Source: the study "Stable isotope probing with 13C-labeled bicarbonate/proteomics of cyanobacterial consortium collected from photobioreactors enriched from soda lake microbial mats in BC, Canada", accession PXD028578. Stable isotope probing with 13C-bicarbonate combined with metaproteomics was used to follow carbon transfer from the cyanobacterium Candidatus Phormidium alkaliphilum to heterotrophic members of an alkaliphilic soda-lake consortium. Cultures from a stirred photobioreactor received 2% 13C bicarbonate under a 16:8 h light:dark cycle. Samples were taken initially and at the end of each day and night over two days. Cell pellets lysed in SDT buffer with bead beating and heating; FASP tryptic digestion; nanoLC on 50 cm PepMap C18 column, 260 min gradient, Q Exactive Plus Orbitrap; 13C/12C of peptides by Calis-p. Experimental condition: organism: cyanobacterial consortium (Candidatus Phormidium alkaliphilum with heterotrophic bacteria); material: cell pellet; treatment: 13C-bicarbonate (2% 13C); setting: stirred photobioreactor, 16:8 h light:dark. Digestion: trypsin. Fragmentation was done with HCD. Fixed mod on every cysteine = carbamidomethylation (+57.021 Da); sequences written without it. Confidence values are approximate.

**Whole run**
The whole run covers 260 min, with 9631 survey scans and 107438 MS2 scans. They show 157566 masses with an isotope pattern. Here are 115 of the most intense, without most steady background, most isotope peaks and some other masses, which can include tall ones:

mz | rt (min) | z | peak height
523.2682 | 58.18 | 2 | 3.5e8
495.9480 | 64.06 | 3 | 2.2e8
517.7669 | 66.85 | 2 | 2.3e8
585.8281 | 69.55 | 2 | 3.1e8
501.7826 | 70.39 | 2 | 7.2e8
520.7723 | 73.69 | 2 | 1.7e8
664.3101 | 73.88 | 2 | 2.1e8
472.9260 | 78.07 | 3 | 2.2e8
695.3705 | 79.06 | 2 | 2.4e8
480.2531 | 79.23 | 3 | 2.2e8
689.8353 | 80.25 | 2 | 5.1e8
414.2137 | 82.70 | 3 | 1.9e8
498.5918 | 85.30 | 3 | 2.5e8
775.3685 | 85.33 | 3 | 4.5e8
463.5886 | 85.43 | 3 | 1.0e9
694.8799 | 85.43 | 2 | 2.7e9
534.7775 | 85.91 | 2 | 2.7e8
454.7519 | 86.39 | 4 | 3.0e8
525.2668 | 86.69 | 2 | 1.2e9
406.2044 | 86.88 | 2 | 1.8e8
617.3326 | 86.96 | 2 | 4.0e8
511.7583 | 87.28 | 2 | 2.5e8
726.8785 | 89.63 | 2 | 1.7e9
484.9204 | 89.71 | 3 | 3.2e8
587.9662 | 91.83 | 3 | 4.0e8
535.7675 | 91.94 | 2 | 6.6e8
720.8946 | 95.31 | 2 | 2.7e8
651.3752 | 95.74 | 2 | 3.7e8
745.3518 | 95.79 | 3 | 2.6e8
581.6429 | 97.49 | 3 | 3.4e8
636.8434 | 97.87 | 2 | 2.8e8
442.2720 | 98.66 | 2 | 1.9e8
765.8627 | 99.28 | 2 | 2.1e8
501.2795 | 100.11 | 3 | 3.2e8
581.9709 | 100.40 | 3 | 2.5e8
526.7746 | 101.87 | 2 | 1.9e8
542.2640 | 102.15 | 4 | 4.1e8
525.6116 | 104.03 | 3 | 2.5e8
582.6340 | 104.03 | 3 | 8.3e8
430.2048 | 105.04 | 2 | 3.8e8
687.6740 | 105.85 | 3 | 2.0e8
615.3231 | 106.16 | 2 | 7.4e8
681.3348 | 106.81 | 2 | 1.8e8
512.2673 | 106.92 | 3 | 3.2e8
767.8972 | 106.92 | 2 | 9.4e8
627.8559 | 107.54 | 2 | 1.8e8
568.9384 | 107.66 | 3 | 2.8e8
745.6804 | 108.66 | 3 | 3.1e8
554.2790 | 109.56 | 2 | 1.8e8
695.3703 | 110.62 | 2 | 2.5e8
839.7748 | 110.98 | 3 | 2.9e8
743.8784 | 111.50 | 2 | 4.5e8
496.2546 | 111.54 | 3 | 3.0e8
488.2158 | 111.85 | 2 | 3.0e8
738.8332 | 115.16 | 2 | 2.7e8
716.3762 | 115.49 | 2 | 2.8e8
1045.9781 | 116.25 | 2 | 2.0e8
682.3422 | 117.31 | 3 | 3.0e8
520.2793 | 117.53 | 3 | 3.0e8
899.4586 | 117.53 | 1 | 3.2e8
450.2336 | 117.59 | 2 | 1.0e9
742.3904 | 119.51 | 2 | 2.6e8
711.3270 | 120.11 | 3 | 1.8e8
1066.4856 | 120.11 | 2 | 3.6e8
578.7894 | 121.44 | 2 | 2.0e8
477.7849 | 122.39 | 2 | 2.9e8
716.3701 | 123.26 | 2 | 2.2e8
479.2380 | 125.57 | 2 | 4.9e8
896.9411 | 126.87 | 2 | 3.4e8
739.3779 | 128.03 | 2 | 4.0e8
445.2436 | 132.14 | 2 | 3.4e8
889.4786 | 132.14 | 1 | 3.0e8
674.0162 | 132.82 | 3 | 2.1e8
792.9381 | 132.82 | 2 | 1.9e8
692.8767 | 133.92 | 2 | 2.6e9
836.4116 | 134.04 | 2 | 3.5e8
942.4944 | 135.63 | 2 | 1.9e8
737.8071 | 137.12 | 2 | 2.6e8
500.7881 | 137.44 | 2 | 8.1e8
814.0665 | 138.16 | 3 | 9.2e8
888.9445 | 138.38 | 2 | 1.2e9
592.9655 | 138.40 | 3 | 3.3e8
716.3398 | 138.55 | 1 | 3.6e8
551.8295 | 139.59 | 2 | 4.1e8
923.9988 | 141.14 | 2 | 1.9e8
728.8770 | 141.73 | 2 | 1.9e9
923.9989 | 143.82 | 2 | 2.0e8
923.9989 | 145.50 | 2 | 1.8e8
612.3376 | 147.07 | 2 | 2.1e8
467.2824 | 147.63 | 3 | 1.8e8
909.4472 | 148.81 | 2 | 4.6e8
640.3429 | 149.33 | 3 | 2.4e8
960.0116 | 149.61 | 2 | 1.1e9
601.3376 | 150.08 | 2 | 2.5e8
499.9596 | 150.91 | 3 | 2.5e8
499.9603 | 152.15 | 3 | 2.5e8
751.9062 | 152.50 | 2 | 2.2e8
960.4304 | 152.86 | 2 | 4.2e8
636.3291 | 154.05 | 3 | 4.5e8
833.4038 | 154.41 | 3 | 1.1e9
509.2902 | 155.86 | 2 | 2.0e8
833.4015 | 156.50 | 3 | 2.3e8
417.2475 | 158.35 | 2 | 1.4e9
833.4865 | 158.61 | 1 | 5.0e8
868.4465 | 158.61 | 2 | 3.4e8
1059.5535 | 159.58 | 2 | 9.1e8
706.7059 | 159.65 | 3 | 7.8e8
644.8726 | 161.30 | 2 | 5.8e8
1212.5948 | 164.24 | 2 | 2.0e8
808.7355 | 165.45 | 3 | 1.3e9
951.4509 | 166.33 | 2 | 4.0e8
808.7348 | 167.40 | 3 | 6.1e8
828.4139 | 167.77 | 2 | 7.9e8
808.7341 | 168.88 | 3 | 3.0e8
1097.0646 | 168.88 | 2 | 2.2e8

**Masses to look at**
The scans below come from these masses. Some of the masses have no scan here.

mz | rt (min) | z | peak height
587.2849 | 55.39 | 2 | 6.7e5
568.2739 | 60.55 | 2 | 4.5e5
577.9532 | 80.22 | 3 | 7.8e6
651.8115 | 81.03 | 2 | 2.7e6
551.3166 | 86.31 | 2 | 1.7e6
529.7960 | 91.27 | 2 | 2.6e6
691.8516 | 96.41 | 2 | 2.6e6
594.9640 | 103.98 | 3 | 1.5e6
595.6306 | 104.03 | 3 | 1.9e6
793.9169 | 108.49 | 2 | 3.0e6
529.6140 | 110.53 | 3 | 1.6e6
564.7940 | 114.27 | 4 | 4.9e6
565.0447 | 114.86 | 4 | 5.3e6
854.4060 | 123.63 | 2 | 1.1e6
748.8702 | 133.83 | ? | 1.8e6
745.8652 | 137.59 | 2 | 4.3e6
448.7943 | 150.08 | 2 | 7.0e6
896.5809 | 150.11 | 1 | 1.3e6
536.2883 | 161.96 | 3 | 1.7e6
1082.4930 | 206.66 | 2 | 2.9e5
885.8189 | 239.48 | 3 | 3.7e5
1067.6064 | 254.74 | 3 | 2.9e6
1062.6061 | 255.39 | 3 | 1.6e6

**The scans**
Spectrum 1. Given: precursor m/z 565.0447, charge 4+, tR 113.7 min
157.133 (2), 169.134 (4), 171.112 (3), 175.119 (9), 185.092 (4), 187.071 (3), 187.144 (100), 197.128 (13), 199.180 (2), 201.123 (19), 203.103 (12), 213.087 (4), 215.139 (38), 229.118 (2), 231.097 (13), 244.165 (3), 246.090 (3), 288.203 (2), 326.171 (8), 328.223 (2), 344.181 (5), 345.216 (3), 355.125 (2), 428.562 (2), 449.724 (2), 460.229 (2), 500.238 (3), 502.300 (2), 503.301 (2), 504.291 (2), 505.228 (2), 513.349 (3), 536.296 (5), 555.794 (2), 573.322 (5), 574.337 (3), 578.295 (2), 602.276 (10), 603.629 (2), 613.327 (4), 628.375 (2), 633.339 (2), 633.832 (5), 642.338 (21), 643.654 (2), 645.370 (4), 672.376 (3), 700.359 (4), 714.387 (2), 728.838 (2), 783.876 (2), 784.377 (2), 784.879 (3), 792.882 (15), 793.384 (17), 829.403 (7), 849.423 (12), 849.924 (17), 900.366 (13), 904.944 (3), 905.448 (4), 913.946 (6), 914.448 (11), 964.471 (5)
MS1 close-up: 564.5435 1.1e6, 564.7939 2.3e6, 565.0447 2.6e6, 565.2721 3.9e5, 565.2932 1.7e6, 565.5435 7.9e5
Peak identities: 244.17 [y2], 345.22 [y3], 536.30 [y9^2], 642.34 [y11^2], 428.56 [y11^3], 792.88 [y14^2], 849.42 [y15^2], 913.95 [y16^2], 964.47 [y17^2], 215.14 [b2], 328.22 [b3], 633.34 [y11-H2O^2], 783.88 [y14-H2O^2], 784.38 [y14-NH3^2], 904.94 [y16-H2O^2], 197.13 [b2-H2O], 187.14 [a2], 171.11 [LG internal], 185.09 [DP-CO internal], 187.07 [GE internal], 203.10 [TE-CO internal], 213.09 [DP internal], 231.10 [TE internal], 326.17 [LTE-H2O internal], 344.18 [LTE internal], 784.88 [y14-NH3^2 isotope], 793.38 [y14^2 isotope], 849.92 [y15^2 isotope], 905.45 [y16-H2O^2 isotope], 914.45 [y16^2 isotope]
Assignment: TLLTELGEDPDREGLRDTPK selected as M+2 - probable, 90%

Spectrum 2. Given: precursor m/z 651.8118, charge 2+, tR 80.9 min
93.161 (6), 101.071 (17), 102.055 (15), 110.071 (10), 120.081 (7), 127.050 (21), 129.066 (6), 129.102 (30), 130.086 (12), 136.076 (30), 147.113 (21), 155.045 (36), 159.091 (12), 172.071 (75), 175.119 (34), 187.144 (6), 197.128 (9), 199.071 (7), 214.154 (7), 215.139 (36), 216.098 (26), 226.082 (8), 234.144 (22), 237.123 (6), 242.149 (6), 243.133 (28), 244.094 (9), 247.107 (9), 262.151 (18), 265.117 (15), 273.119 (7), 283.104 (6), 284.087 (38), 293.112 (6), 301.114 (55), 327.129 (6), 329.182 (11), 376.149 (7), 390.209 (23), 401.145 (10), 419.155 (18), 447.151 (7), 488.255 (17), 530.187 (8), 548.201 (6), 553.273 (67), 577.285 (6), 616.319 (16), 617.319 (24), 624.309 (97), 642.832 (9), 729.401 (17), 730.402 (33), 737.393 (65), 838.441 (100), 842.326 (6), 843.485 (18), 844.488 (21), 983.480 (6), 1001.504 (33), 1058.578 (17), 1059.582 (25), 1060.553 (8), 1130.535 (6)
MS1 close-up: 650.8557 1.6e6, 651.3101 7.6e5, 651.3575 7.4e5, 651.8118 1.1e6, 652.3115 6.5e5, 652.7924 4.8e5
Peak identities: none made
Assignment: no reliable match

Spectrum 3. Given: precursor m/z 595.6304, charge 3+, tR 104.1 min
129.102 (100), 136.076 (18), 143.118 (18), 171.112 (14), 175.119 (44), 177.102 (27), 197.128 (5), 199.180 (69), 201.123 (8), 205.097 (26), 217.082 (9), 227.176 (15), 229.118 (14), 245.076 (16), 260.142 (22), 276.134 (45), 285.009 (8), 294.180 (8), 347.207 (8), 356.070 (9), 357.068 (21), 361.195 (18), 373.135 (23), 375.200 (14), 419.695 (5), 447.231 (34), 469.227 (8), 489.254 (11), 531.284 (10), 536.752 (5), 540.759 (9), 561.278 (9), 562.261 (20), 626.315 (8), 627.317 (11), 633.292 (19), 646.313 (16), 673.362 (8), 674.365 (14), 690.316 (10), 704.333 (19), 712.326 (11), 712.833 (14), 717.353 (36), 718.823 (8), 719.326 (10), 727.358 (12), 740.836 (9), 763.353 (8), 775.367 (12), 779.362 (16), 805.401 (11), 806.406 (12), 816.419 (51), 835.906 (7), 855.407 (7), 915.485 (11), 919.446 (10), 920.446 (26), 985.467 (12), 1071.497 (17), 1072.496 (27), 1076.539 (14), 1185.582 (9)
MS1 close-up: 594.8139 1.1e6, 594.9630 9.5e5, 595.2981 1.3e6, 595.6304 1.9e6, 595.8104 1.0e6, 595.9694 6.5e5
Peak identities: 175.12 [y1], 361.20 [y2], 489.25 [y3], 626.32 [y4], 727.36 [y5], 855.41 [y6], 1071.50 [y8], 227.18 [b2], 419.70 [y6-NH3^2], 712.33 [y11-H2O^2], 712.83 [y11-NH3^2], 199.18 [a2], 373.14 [DEQ internal], 627.32 [y4 isotope], 1072.50 [y8 isotope]
Assignment: LLDEQLSEQTHQWR selected as M+2 - probable, 95%

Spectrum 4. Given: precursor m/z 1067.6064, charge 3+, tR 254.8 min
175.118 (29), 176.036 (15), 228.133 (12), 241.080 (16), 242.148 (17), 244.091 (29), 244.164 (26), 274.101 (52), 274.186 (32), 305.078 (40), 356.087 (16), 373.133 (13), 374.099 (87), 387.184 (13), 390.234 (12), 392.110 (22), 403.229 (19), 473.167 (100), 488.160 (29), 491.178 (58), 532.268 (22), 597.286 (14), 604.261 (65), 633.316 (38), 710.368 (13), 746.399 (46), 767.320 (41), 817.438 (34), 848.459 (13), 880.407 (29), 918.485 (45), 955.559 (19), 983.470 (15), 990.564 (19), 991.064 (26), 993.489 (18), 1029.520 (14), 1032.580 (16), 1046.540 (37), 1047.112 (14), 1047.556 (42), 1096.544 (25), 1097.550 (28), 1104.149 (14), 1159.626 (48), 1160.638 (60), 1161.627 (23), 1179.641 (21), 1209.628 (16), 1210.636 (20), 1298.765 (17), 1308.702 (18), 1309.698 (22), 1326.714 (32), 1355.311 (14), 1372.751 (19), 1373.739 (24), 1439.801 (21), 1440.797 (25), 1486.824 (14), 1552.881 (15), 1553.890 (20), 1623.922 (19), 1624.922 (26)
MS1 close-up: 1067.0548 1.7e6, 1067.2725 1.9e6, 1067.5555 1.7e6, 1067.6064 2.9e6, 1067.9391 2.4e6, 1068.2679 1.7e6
Peak identities: 244.16 [y2], 848.46 [y7], 1032.58 [y9], 1179.64 [y10], 1326.71 [y11], 1439.80 [y12], 1552.88 [y13], 1161.63 [y10-H2O], 1308.70 [y11-H2O], 1309.70 [y11-NH3], 1440.80 [y12 isotope], 1553.89 [y13 isotope]
Assignment: M[Oxidation]ESVIYILLLAATLTLLFFAIAFRETPK - favoured, 80%

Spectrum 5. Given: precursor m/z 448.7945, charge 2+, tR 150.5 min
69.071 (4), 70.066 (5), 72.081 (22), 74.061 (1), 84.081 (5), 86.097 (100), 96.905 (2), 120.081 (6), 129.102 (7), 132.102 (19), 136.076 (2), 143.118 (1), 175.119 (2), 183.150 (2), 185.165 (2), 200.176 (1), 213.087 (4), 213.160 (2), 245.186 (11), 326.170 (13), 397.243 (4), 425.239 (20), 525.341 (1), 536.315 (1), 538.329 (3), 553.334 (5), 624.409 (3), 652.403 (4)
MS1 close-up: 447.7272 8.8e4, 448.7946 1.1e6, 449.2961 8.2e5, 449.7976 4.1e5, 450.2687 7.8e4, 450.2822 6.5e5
Peak identities: 132.10 [y1], 245.19 [y2], 553.33 [b5], 652.40 [b6], 536.32 [b5-NH3], 200.18 [a2], 525.34 [a5], 624.41 [a6], 185.17 [IV-CO internal], 213.09 [PD internal], 213.16 [IV internal], 326.17 [PDI internal], 425.24 [VPDI internal], 70.07 [immonium P], 72.08 [immonium V], 84.08 [immonium K-NH3], 86.10 [immonium L/I]
Assignment: KVPDIVIL - uncertain, 50%

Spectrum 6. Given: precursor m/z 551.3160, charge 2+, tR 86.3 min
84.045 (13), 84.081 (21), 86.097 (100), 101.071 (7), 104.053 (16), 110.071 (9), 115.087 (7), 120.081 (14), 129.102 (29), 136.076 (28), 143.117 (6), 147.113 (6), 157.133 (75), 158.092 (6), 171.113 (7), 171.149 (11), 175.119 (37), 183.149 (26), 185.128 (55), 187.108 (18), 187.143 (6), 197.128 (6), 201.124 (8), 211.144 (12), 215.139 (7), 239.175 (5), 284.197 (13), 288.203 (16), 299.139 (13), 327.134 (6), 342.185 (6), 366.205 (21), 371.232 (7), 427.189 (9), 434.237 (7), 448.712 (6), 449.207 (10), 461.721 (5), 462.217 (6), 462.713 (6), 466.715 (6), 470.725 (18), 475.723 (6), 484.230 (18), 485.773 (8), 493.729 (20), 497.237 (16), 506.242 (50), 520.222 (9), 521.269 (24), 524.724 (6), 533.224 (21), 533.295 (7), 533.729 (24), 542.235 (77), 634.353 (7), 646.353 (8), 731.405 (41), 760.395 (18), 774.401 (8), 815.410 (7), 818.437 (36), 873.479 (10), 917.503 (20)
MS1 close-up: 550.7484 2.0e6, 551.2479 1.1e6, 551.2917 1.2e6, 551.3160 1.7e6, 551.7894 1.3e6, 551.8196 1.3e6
Peak identities: 175.12 [y1], 434.24 [y4], 521.27 [y5], 634.35 [y6], 731.41 [y7], 366.21 [y7^2], 818.44 [y8], 917.50 [y9], 185.13 [b2], 284.20 [b3], 371.23 [b4], 158.09 [y1-NH3], 157.13 [a2], 86.10 [immonium L/I]
Assignment: AIVSPISGTTR - secure, 99%
Probably mixed in: MPLNTLQER, charge 2, m/z 551.29; its peaks: 342.19 [b3], 646.35 [y5], 760.40 [y6], 873.48 [y7]

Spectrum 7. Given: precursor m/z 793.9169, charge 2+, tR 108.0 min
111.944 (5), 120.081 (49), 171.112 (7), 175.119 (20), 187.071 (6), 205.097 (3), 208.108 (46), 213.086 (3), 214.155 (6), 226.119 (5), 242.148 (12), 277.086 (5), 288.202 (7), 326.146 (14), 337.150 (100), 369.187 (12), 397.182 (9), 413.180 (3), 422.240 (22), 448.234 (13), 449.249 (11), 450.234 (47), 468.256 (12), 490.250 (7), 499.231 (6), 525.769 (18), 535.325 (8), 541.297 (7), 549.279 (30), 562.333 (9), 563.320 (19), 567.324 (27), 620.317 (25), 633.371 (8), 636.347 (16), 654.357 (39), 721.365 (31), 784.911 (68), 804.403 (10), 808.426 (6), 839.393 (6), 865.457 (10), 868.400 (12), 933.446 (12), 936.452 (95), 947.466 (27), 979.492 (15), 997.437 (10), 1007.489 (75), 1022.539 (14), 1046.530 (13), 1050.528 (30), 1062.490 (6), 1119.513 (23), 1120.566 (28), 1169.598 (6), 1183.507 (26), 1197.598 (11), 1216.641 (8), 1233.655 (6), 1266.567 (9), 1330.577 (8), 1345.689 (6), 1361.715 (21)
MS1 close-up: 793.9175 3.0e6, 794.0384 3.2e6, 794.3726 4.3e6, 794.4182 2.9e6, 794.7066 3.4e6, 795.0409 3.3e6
Peak identities: 175.12 [y1], 1046.53 [y10], 1216.64 [y12], 1345.69 [y13], 171.11 [b2], 242.15 [b3], 541.30 [b6], 947.47 [b10], 214.16 [a3], 784.91 [p-H2O^2]
Assignment: VAAEGLVGSYIHTGGR - probable, 90%
Probably mixed in: RPDVVSPGGNAFGEEM[Oxidation]TATCLR, charge 3, m/z 794.04; its peaks: 288.20 [y2], 369.19 [b3], 448.23 [y3], 468.26 [b4], 549.28 [y4], 567.32 [b5], 620.32 [y5], 654.36 [b6], 721.37 [y6], 808.43 [b8], 868.40 [y7], 979.49 [b10], 997.44 [y8], 1050.53 [b11], 1183.51 [y10], 1197.60 [b12], 1330.58 [y11]

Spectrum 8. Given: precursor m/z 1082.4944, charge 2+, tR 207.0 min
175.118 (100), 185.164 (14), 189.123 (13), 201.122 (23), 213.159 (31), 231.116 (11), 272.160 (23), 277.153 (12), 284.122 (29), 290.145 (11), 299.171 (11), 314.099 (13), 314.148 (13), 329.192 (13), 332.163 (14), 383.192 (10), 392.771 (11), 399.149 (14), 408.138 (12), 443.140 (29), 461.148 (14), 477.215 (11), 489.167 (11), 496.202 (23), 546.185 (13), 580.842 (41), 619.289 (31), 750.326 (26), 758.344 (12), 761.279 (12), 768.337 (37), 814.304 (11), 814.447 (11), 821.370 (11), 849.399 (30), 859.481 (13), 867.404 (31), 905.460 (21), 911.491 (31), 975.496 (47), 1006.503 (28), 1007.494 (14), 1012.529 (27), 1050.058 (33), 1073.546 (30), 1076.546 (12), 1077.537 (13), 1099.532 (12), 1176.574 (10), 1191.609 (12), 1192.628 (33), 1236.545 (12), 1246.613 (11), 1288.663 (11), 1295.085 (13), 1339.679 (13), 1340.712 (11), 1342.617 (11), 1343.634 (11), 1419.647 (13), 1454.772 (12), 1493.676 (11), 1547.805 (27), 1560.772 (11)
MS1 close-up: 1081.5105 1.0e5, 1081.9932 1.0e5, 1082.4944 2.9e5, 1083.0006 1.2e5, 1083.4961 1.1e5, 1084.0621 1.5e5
Peak identities: none made
Assignment: unknown

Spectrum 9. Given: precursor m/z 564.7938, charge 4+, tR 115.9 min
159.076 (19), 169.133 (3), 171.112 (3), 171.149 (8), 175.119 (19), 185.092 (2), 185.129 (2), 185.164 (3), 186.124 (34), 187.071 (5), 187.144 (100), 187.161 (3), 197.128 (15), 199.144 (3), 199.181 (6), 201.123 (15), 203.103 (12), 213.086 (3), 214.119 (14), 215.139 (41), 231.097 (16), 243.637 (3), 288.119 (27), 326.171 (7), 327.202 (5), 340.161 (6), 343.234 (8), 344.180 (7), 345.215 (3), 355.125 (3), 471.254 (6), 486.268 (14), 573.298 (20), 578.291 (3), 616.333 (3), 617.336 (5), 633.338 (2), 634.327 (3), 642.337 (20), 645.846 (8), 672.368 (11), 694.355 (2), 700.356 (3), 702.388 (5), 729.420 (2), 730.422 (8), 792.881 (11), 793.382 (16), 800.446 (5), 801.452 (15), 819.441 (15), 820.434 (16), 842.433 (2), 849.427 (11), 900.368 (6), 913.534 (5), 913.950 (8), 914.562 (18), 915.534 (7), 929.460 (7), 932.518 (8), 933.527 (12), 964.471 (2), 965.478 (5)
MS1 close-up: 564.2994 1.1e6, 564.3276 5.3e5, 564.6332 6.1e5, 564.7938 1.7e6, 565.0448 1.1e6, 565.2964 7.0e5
Peak identities: 345.22 [y3], 616.33 [y5], 729.42 [y6], 642.34 [y11^2], 792.88 [y14^2], 849.43 [y15^2], 913.95 [y16^2], 964.47 [y17^2], 215.14 [b2], 327.20 [y3-H2O], 633.34 [y11-H2O^2], 197.13 [b2-H2O], 187.14 [a2], 326.17 [LTE-H2O internal], 344.18 [LTE internal], 486.27 [LRDT internal], 617.34 [y5 isotope], 730.42 [y6 isotope], 793.38 [y14^2 isotope]
Assignment: TLLTELGEDPDREGLRDTPK selected as M+1 - probable, 90%

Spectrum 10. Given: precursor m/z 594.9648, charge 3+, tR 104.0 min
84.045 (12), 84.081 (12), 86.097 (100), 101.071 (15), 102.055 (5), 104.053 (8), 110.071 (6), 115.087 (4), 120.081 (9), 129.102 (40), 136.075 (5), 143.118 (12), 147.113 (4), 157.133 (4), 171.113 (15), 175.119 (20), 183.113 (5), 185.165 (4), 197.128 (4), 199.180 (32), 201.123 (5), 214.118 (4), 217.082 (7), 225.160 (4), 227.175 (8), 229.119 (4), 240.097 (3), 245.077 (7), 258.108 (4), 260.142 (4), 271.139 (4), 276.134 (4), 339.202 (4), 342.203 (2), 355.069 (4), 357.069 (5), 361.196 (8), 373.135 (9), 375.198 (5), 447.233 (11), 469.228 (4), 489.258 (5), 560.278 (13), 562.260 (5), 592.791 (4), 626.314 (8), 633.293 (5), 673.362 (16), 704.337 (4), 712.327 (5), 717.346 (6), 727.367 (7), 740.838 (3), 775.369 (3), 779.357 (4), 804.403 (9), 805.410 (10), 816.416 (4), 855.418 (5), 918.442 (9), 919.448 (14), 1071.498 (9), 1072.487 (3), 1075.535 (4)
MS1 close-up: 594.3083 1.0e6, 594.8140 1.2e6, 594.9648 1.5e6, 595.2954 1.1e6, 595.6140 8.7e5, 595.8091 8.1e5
Peak identities: 175.12 [y1], 361.20 [y2], 489.26 [y3], 626.31 [y4], 727.37 [y5], 855.42 [y6], 1071.50 [y8], 592.79 [y9^2], 227.18 [b2], 342.20 [b3], 712.33 [y11-H2O^2], 199.18 [a2], 373.14 [DEQ internal], 84.05 [immonium E-H2O], 86.10 [immonium L/I], 101.07 [immonium Q], 102.06 [immonium E], 110.07 [immonium H]
Assignment: LLDEQLSEQTHQWR - secure, 99%
Probably mixed in: IGVNMINAAER, charge 2, m/z 594.31; its peaks: 171.11 [b2], 375.20 [y3], 560.28 [y5], 673.36 [y6], 804.40 [y7], 918.44 [y8]

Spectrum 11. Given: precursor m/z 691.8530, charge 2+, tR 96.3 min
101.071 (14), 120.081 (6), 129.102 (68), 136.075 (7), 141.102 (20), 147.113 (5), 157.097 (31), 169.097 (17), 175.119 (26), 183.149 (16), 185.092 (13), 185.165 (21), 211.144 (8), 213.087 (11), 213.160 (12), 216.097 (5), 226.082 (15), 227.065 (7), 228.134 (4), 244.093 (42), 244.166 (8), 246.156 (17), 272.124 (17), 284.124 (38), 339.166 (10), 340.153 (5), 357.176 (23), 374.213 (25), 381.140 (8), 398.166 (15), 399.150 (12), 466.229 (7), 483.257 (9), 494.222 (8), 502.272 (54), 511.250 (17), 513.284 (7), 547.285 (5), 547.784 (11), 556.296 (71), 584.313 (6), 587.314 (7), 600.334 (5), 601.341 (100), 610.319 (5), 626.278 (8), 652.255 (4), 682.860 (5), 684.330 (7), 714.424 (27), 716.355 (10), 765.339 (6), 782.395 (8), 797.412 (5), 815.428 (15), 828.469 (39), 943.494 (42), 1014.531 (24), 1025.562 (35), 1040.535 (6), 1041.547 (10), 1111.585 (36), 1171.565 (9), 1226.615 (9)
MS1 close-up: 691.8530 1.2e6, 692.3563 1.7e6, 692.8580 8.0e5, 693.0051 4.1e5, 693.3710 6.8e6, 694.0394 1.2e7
Peak identities: 175.12 [y1], 246.16 [y2], 374.21 [y3], 502.27 [y4], 601.34 [y5], 714.42 [y6], 828.47 [y7], 943.49 [y8], 1014.53 [y9], 1111.59 [y10], 556.30 [y10^2], 1226.62 [y11], 157.10 [b2], 272.12 [b3], 584.31 [y5-NH3], 547.29 [y10-H2O^2], 547.78 [y10-NH3^2], 652.26 [b7-NH3], 765.34 [b8-NH3], 129.10 [a2], 141.10 [PA-CO internal], 169.10 [PA internal], 185.09 [DP-CO internal], 185.17 [IV-CO internal], 213.09 [DP internal], 213.16 [IV internal], 228.13 [NI internal], 284.12 [DPA internal], 398.17 [PADN internal], 399.15 [DPAD internal], 511.25 [PADNI internal], 610.32 [PADNIV internal], 101.07 [immonium Q]
Assignment: GVDPADNIVQQAR - secure, 99%
Probably mixed in: QDIPIVESQQPK, charge 2, m/z 691.37; its peaks: 147.11 [y1], 244.09 [b2], 244.17 [y2], 357.18 [b3], 587.31 [y5], 716.36 [y6], 815.43 [y7], 1025.56 [y9]

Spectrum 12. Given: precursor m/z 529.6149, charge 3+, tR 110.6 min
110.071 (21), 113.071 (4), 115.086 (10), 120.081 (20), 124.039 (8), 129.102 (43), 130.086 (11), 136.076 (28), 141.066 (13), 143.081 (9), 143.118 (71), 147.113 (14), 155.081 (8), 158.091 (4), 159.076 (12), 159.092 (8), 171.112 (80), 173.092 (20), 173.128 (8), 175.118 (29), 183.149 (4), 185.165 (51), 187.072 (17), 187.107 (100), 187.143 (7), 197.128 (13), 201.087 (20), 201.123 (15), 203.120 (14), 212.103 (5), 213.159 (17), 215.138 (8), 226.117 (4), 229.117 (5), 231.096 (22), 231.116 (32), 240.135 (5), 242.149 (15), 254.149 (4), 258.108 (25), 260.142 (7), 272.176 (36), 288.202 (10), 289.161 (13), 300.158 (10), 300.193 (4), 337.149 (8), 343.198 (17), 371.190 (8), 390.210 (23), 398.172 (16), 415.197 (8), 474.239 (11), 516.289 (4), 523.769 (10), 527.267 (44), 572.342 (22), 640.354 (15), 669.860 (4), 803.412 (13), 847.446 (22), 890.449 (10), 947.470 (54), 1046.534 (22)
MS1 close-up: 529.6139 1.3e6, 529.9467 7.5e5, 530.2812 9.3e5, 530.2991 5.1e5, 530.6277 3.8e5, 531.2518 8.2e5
The same neutral mass as scan 7, at another charge, but 3 min later. Shared peaks include scan 7's b2, b3, b10, y1 and y10.
Peak identities: 175.12 [y1], 289.16 [y3], 390.21 [y4], 527.27 [y5], 803.41 [y7], 890.45 [y8], 474.24 [y9^2], 1046.53 [y10], 523.77 [y10^2], 171.11 [b2], 242.15 [b3], 371.19 [b4], 947.47 [b10], 158.09 [y1-NH3], 143.12 [a2], 343.20 [a4], 258.11 [AEG internal], 110.07 [immonium H], 136.08 [immonium Y]
Assignment: VAAEGLVGSYIHTGGR - secure, 99%

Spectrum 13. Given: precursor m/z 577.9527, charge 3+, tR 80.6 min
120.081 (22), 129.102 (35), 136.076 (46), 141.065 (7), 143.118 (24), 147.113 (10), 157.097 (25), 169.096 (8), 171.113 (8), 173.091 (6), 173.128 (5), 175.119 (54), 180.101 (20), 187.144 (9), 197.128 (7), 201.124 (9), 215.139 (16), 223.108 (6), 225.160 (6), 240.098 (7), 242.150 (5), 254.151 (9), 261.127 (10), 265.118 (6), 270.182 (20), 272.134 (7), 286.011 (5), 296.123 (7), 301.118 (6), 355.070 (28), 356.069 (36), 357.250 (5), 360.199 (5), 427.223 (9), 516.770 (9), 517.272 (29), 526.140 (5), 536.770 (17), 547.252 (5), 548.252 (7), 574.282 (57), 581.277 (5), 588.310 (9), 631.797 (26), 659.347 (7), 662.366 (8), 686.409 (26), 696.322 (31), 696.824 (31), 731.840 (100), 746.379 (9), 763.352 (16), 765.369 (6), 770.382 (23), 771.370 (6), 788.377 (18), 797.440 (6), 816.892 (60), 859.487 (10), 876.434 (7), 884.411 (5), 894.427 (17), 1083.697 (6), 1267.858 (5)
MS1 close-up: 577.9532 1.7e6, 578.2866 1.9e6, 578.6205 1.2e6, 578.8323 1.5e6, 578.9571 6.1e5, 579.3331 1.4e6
Peak identities: 175.12 [y1], 548.25 [y4], 763.35 [y7], 876.43 [y8], 516.77 [y9^2], 574.28 [y10^2], 631.80 [y11^2], 696.32 [y12^2], 731.84 [y13^2], 788.38 [y14^2], 816.89 [y15^2], 157.10 [b2], 270.18 [b3], 272.13 [y2-NH3], 129.10 [a2], 143.12 [GI-CO internal], 171.11 [GI internal], 242.15 [GIA internal], 696.82 [y12^2 isotope]
Assignment: VGIAEDDRLGGTCVNR - secure, 99%

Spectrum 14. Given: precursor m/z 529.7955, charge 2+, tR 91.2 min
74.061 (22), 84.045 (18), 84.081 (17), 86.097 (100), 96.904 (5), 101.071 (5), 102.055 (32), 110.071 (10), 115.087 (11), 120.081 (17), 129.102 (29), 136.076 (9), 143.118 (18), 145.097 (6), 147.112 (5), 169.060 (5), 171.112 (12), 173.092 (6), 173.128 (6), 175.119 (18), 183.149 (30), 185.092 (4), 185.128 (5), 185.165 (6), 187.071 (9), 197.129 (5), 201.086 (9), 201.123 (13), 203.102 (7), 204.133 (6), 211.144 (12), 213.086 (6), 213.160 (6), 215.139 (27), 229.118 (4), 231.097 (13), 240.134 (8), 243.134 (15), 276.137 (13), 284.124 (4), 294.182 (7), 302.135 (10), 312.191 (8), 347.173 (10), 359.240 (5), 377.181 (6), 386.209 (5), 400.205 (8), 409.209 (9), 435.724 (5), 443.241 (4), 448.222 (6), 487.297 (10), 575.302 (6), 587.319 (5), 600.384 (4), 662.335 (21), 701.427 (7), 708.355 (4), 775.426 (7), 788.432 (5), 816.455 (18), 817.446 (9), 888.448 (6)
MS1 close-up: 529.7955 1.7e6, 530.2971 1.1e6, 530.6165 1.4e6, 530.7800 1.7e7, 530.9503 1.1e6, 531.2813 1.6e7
Peak identities: 175.12 [y1], 359.24 [y3], 487.30 [y4], 600.38 [y5], 701.43 [y6], 816.46 [y7], 243.13 [b2], 215.14 [a2], 74.06 [immonium T], 84.05 [immonium E-H2O], 86.10 [immonium L/I], 101.07 [immonium Q], 102.06 [immonium E]
Assignment: LEDTIQAIR - secure, 99%

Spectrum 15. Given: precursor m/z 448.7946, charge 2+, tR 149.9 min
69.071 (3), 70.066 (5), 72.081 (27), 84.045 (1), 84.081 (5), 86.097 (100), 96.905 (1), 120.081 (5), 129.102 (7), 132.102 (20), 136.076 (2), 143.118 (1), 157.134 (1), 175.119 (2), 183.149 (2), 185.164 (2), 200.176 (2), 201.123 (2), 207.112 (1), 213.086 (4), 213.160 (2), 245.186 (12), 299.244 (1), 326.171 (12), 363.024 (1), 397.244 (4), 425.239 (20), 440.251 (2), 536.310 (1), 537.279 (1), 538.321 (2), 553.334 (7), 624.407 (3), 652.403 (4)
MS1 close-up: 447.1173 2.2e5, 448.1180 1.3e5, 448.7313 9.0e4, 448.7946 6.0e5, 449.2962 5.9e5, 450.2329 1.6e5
Peak identities: 132.10 [y1], 245.19 [y2], 440.25 [b4], 553.33 [b5], 652.40 [b6], 536.31 [b5-NH3], 200.18 [a2], 624.41 [a6], 185.16 [IV-CO internal], 213.09 [PD internal], 213.16 [IV internal], 326.17 [PDI internal], 425.24 [VPDI internal], 538.32 [PDIVI internal], 70.07 [immonium P], 72.08 [immonium V], 84.08 [immonium K-NH3], 86.10 [immonium L/I]
Assignment: KVPDIVIL - probable, 95%

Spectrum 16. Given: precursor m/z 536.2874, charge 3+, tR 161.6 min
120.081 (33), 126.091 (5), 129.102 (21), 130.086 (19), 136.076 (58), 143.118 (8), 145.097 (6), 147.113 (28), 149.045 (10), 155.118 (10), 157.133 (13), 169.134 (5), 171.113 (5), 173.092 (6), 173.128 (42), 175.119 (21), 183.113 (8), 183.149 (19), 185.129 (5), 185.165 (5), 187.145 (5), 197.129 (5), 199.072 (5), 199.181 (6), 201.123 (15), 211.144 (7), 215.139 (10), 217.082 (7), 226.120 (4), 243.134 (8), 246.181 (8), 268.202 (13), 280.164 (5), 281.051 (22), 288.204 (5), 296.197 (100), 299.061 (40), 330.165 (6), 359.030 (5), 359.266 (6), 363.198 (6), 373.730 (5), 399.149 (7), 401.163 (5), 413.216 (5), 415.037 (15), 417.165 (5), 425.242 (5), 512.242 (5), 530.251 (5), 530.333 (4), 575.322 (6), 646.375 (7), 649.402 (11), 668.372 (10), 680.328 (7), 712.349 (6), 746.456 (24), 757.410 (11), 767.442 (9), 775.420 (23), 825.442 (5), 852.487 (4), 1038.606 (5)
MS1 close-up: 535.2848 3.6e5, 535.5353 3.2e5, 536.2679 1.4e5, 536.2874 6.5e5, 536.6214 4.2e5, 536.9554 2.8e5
Peak identities: 175.12 [y1], 288.20 [y2], 649.40 [y5], 746.46 [y6], 373.73 [y6^2], 668.37 [y11^2], 401.16 [b4], 680.33 [b7-H2O], 120.08 [immonium F], 136.08 [immonium Y]
Assignment: SPSEPVTYPIFTIR - probable, 90%

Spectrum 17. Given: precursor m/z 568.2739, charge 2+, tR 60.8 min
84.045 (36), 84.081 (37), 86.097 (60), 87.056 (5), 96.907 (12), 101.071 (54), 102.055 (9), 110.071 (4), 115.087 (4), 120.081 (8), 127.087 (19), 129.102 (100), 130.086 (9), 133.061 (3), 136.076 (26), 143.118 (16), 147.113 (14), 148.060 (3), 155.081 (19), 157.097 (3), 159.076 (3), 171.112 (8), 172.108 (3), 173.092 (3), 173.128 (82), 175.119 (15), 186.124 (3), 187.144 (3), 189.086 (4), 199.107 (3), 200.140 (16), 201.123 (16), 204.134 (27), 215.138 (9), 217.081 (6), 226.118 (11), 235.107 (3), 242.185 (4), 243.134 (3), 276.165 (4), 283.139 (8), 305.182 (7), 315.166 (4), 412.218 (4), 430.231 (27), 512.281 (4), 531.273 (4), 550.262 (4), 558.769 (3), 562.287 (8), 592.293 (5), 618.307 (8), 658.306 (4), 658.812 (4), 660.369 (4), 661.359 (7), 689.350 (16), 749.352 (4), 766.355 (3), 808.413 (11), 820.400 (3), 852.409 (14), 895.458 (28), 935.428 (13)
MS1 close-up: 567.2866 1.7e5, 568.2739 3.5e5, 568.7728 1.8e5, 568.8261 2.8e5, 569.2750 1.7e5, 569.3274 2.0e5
Peak identities: 147.11 [y1], 204.13 [y2], 305.18 [y3], 660.37 [y6], 820.40 [y7], 935.43 [y8], 201.12 [b2], 129.10 [y1-H2O], 130.09 [y1-NH3], 186.12 [y2-H2O], 173.13 [a2], 84.05 [immonium Q-NH3], 84.08 [immonium K-NH3], 86.10 [immonium L/I], 87.06 [immonium N], 101.07 [immonium Q]
Assignment: SIDCQNLTGK - secure, 99%

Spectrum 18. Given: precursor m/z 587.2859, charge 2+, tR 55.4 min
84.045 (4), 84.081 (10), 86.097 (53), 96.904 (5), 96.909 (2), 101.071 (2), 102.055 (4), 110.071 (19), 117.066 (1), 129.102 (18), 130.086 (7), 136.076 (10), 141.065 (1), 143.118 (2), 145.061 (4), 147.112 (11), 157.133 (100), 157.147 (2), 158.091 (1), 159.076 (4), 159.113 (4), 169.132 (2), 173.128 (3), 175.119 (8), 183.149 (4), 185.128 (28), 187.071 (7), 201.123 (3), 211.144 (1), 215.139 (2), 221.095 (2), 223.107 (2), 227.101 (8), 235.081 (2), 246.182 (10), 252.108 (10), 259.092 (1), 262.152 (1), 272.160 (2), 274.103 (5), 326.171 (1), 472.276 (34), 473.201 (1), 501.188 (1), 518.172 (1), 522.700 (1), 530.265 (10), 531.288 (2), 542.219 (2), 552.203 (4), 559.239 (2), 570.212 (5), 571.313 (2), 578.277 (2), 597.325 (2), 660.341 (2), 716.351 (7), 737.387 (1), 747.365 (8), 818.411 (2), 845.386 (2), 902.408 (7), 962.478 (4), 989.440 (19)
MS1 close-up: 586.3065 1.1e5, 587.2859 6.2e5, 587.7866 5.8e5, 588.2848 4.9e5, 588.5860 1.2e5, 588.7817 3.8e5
Peak identities: 147.11 [y1], 246.18 [y2], 472.28 [y4], 716.35 [y6], 845.39 [y7], 902.41 [y8], 989.44 [y9], 185.13 [b2], 272.16 [b3], 129.10 [y1-H2O], 130.09 [y1-NH3], 157.13 [a2], 578.28 [p-H2O^2], 117.07 [SG-CO internal], 145.06 [SG internal], 159.08 [GE-CO internal], 173.13 [IS-CO internal], 187.07 [GE internal], 201.12 [IS internal], 227.10 [PE internal], 259.09 [EE internal], 274.10 [SGE internal], 326.17 [PEV internal], 84.05 [immonium E-H2O], 84.08 [immonium K-NH3], 86.10 [immonium L/I], 102.06 [immonium E]
Assignment: AISGEEDPEVK - secure, 99%

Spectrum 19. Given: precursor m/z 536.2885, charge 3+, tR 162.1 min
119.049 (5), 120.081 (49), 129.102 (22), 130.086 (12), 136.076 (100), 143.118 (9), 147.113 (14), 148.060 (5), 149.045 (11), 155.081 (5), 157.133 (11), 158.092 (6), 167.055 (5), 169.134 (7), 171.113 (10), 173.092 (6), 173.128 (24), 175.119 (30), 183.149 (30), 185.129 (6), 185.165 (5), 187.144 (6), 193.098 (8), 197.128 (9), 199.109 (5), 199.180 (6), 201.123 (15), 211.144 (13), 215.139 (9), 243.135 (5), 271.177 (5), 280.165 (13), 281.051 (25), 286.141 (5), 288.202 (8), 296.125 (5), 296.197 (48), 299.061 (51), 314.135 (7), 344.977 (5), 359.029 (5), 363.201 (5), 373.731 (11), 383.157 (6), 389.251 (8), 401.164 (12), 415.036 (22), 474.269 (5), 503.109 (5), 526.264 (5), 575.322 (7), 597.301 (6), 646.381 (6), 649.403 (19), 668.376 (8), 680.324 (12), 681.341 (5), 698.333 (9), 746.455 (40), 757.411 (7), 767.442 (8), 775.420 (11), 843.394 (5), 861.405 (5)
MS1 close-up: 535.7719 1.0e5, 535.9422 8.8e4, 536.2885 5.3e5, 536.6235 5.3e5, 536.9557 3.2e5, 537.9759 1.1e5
Same precursor as scan 16. Shared peaks include scan 16's b4, y1, y2, y5, y6, y6^2 and y11^2.
Peak identities: 175.12 [y1], 288.20 [y2], 389.25 [y3], 649.40 [y5], 746.46 [y6], 373.73 [y6^2], 668.38 [y11^2], 401.16 [b4], 698.33 [b7], 861.41 [b8], 158.09 [y1-NH3], 271.18 [y2-NH3], 383.16 [b4-H2O], 680.32 [b7-H2O], 843.39 [b8-H2O], 296.13 [PSE-H2O internal], 314.14 [PSE internal], 120.08 [immonium F], 136.08 [immonium Y]
Assignment: SPSEPVTYPIFTIR - secure, 99%

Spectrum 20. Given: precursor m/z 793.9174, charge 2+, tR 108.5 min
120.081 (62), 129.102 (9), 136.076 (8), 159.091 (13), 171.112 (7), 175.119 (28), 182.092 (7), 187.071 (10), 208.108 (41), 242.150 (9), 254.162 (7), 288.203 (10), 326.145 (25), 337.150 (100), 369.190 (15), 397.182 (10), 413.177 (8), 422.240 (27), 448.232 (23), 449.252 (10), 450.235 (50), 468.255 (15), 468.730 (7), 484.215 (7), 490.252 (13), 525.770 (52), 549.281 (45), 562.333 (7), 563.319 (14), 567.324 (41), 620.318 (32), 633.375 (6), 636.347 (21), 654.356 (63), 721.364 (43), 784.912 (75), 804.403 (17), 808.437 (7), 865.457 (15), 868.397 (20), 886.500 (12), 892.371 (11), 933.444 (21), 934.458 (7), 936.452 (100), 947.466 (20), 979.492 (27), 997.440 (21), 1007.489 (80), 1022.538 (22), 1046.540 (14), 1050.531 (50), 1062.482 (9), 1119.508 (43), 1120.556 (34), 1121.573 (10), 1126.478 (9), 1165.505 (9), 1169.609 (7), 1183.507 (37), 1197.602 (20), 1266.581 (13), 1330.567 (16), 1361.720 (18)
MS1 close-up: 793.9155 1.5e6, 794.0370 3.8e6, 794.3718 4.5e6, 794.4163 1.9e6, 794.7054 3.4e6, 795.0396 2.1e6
The same precursor as scan 7. Shared peaks include that scan's b2, b3, y1 and y10.
Peak identities: 175.12 [y1], 1046.54 [y10], 171.11 [b2], 242.15 [b3], 784.91 [p-H2O^2], 136.08 [immonium Y]
Assignment: VAAEGLVGSYIHTGGR - probable, 90%
Probably mixed in: RPDVVSPGGNAFGEEM[Oxidation]TATCLR, charge 3, m/z 794.04; its peaks: 254.16 [b2], 288.20 [y2], 369.19 [b3], 448.23 [y3], 468.26 [b4], 549.28 [y4], 567.32 [b5], 620.32 [y5], 654.36 [b6], 721.36 [y6], 865.46 [b9], 868.40 [y7], 979.49 [b10], 997.44 [y8], 1050.53 [b11], 1126.48 [y9], 1183.51 [y10], 1197.60 [b12], 1330.57 [y11]

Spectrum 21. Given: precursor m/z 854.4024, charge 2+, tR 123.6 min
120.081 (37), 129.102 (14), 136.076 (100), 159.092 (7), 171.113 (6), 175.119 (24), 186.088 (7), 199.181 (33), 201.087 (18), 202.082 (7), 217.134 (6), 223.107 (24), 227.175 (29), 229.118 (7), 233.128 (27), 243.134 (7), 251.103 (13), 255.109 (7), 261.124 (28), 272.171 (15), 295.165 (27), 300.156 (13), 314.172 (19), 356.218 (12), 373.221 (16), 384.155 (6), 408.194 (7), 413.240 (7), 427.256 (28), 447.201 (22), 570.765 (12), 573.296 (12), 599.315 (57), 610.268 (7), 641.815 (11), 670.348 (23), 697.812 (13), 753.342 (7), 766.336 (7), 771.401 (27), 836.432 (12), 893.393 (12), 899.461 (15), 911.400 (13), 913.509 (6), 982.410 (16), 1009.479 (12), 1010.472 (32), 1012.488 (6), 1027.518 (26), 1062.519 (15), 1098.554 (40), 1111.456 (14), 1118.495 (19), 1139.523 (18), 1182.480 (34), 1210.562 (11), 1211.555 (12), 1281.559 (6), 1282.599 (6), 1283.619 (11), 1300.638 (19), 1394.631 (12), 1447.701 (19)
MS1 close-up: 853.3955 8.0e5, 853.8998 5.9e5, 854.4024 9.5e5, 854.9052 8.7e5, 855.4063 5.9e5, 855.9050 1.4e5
Peak identities: 766.34 [y6], 982.41 [y8], 1111.46 [y9], 1182.48 [y10], 1281.56 [y11], 227.18 [b2], 356.22 [b3], 427.26 [b4], 129.10 [y1-H2O], 1118.50 [y10-CH4SO], 199.18 [a2]
Assignment: LLEAVAETDDDLM[Oxidation]EK - secure, 99%

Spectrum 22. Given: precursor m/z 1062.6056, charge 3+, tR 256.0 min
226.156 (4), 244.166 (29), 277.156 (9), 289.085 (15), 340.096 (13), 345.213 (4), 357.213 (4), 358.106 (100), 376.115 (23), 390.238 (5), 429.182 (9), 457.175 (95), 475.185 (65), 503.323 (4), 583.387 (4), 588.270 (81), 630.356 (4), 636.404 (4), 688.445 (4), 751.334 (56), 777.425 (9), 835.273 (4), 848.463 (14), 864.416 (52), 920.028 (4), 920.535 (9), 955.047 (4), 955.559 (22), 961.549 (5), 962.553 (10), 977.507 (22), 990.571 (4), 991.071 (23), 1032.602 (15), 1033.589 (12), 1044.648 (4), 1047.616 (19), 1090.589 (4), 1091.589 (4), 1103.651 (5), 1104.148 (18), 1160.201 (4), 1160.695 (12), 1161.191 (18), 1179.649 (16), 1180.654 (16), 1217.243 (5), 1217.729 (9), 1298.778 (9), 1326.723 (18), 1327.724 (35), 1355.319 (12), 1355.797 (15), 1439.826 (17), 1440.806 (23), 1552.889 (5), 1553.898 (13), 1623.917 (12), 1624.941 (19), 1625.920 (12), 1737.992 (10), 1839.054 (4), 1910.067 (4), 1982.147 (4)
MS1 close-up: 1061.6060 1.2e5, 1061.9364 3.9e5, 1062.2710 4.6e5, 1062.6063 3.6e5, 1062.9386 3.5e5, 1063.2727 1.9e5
Peak identities: 244.17 [y2], 345.21 [y3], 630.36 [y5], 777.43 [y6], 848.46 [y7], 961.55 [y8], 1179.65 [y10], 1326.72 [y11], 1552.89 [y13], 226.16 [y2-H2O], 429.18 [b4-H2O], 962.55 [y8 isotope], 1180.65 [y10 isotope], 1327.72 [y11 isotope], 1553.90 [y13 isotope]
Assignment: MESVIYILLLAATLTLLFFAIAFRETPK selected as M+1 - probable, 90%

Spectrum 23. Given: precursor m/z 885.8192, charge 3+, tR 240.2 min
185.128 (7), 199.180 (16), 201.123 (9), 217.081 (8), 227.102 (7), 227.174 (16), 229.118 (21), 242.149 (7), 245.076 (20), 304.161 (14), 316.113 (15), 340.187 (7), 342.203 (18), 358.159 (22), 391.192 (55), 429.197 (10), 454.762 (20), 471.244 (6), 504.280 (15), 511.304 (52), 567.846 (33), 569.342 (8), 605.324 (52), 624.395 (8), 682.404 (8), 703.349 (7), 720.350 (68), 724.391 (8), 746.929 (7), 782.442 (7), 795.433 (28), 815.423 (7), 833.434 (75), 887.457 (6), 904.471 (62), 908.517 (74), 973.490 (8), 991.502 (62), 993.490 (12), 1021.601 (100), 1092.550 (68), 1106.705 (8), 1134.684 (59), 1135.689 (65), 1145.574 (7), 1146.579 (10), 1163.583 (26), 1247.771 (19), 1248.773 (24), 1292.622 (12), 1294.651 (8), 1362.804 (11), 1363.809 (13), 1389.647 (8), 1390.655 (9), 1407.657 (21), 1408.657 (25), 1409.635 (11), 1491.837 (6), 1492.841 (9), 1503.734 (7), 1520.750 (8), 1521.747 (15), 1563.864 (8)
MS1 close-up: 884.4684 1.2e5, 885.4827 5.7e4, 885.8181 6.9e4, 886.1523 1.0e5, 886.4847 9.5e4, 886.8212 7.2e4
Peak identities: 304.16 [y2], 391.19 [y3], 504.28 [y4], 605.32 [y5], 720.35 [y6], 833.43 [y7], 904.47 [y8], 991.50 [y9], 1092.55 [y10], 1163.58 [y11], 1292.62 [y12], 1407.66 [y13], 1520.75 [y14], 185.13 [b2], 569.34 [b5], 795.43 [b7], 908.52 [b8], 454.76 [b8^2], 1021.60 [b9], 511.30 [b9^2], 1134.68 [b10], 567.85 [b10^2], 1247.77 [b11], 1362.80 [b12], 1491.84 [b13], 815.42 [y7-H2O], 973.49 [y9-H2O], 1145.57 [y11-H2O], 1389.65 [y13-H2O], 199.18 [II-CO internal], 201.12 [LS internal], 217.08 [DT internal], 227.10 [PE internal], 227.17 [II internal], 229.12 [LD internal], 245.08 [DE internal], 316.11 [DEA internal], 340.19 [PEI internal], 342.20 [ILD internal], 358.16 [LDE internal], 429.20 [LDEA internal], 471.24 [ILDE internal], 1135.69 [b10 isotope], 1146.58 [y11-H2O isotope], 1248.77 [b11 isotope], 1363.81 [b12 isotope], 1390.66 [y13-H2O isotope], 1408.66 [y13 isotope], 1492.84 [b13 isotope], 1521.75 [y14 isotope]
Assignment: AIIRDPEILILDEATSALDTLSER selected as M+1 - secure, 99%

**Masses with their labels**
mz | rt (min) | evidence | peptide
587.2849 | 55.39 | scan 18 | AISGEEDPEVK
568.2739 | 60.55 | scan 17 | SIDCQNLTGK
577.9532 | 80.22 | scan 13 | VGIAEDDRLGGTCVNR
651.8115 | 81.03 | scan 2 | unlabelled
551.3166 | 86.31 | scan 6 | AIVSPISGTTR
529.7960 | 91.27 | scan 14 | LEDTIQAIR
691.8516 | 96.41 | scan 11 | GVDPADNIVQQAR
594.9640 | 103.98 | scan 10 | LLDEQLSEQTHQWR
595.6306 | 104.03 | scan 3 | LLDEQLSEQTHQWR selected as M+2
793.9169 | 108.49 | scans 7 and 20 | VAAEGLVGSYIHTGGR
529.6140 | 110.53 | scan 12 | VAAEGLVGSYIHTGGR
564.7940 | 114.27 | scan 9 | TLLTELGEDPDREGLRDTPK selected as M+1
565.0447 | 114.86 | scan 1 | TLLTELGEDPDREGLRDTPK selected as M+2
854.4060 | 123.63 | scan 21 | LLEAVAETDDDLM[Oxidation]EK
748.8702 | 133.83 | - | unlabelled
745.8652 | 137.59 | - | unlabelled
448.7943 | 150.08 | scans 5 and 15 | KVPDIVIL
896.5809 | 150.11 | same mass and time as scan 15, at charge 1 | KVPDIVIL
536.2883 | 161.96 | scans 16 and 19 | SPSEPVTYPIFTIR
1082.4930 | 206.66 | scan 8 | unlabelled
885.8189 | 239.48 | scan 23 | AIIRDPEILILDEATSALDTLSER selected as M+1
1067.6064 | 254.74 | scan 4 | M[Oxidation]ESVIYILLLAATLTLLFFAIAFRETPK (uncertain)
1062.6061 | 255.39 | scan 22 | MESVIYILLLAATLTLLFFAIAFRETPK selected as M+1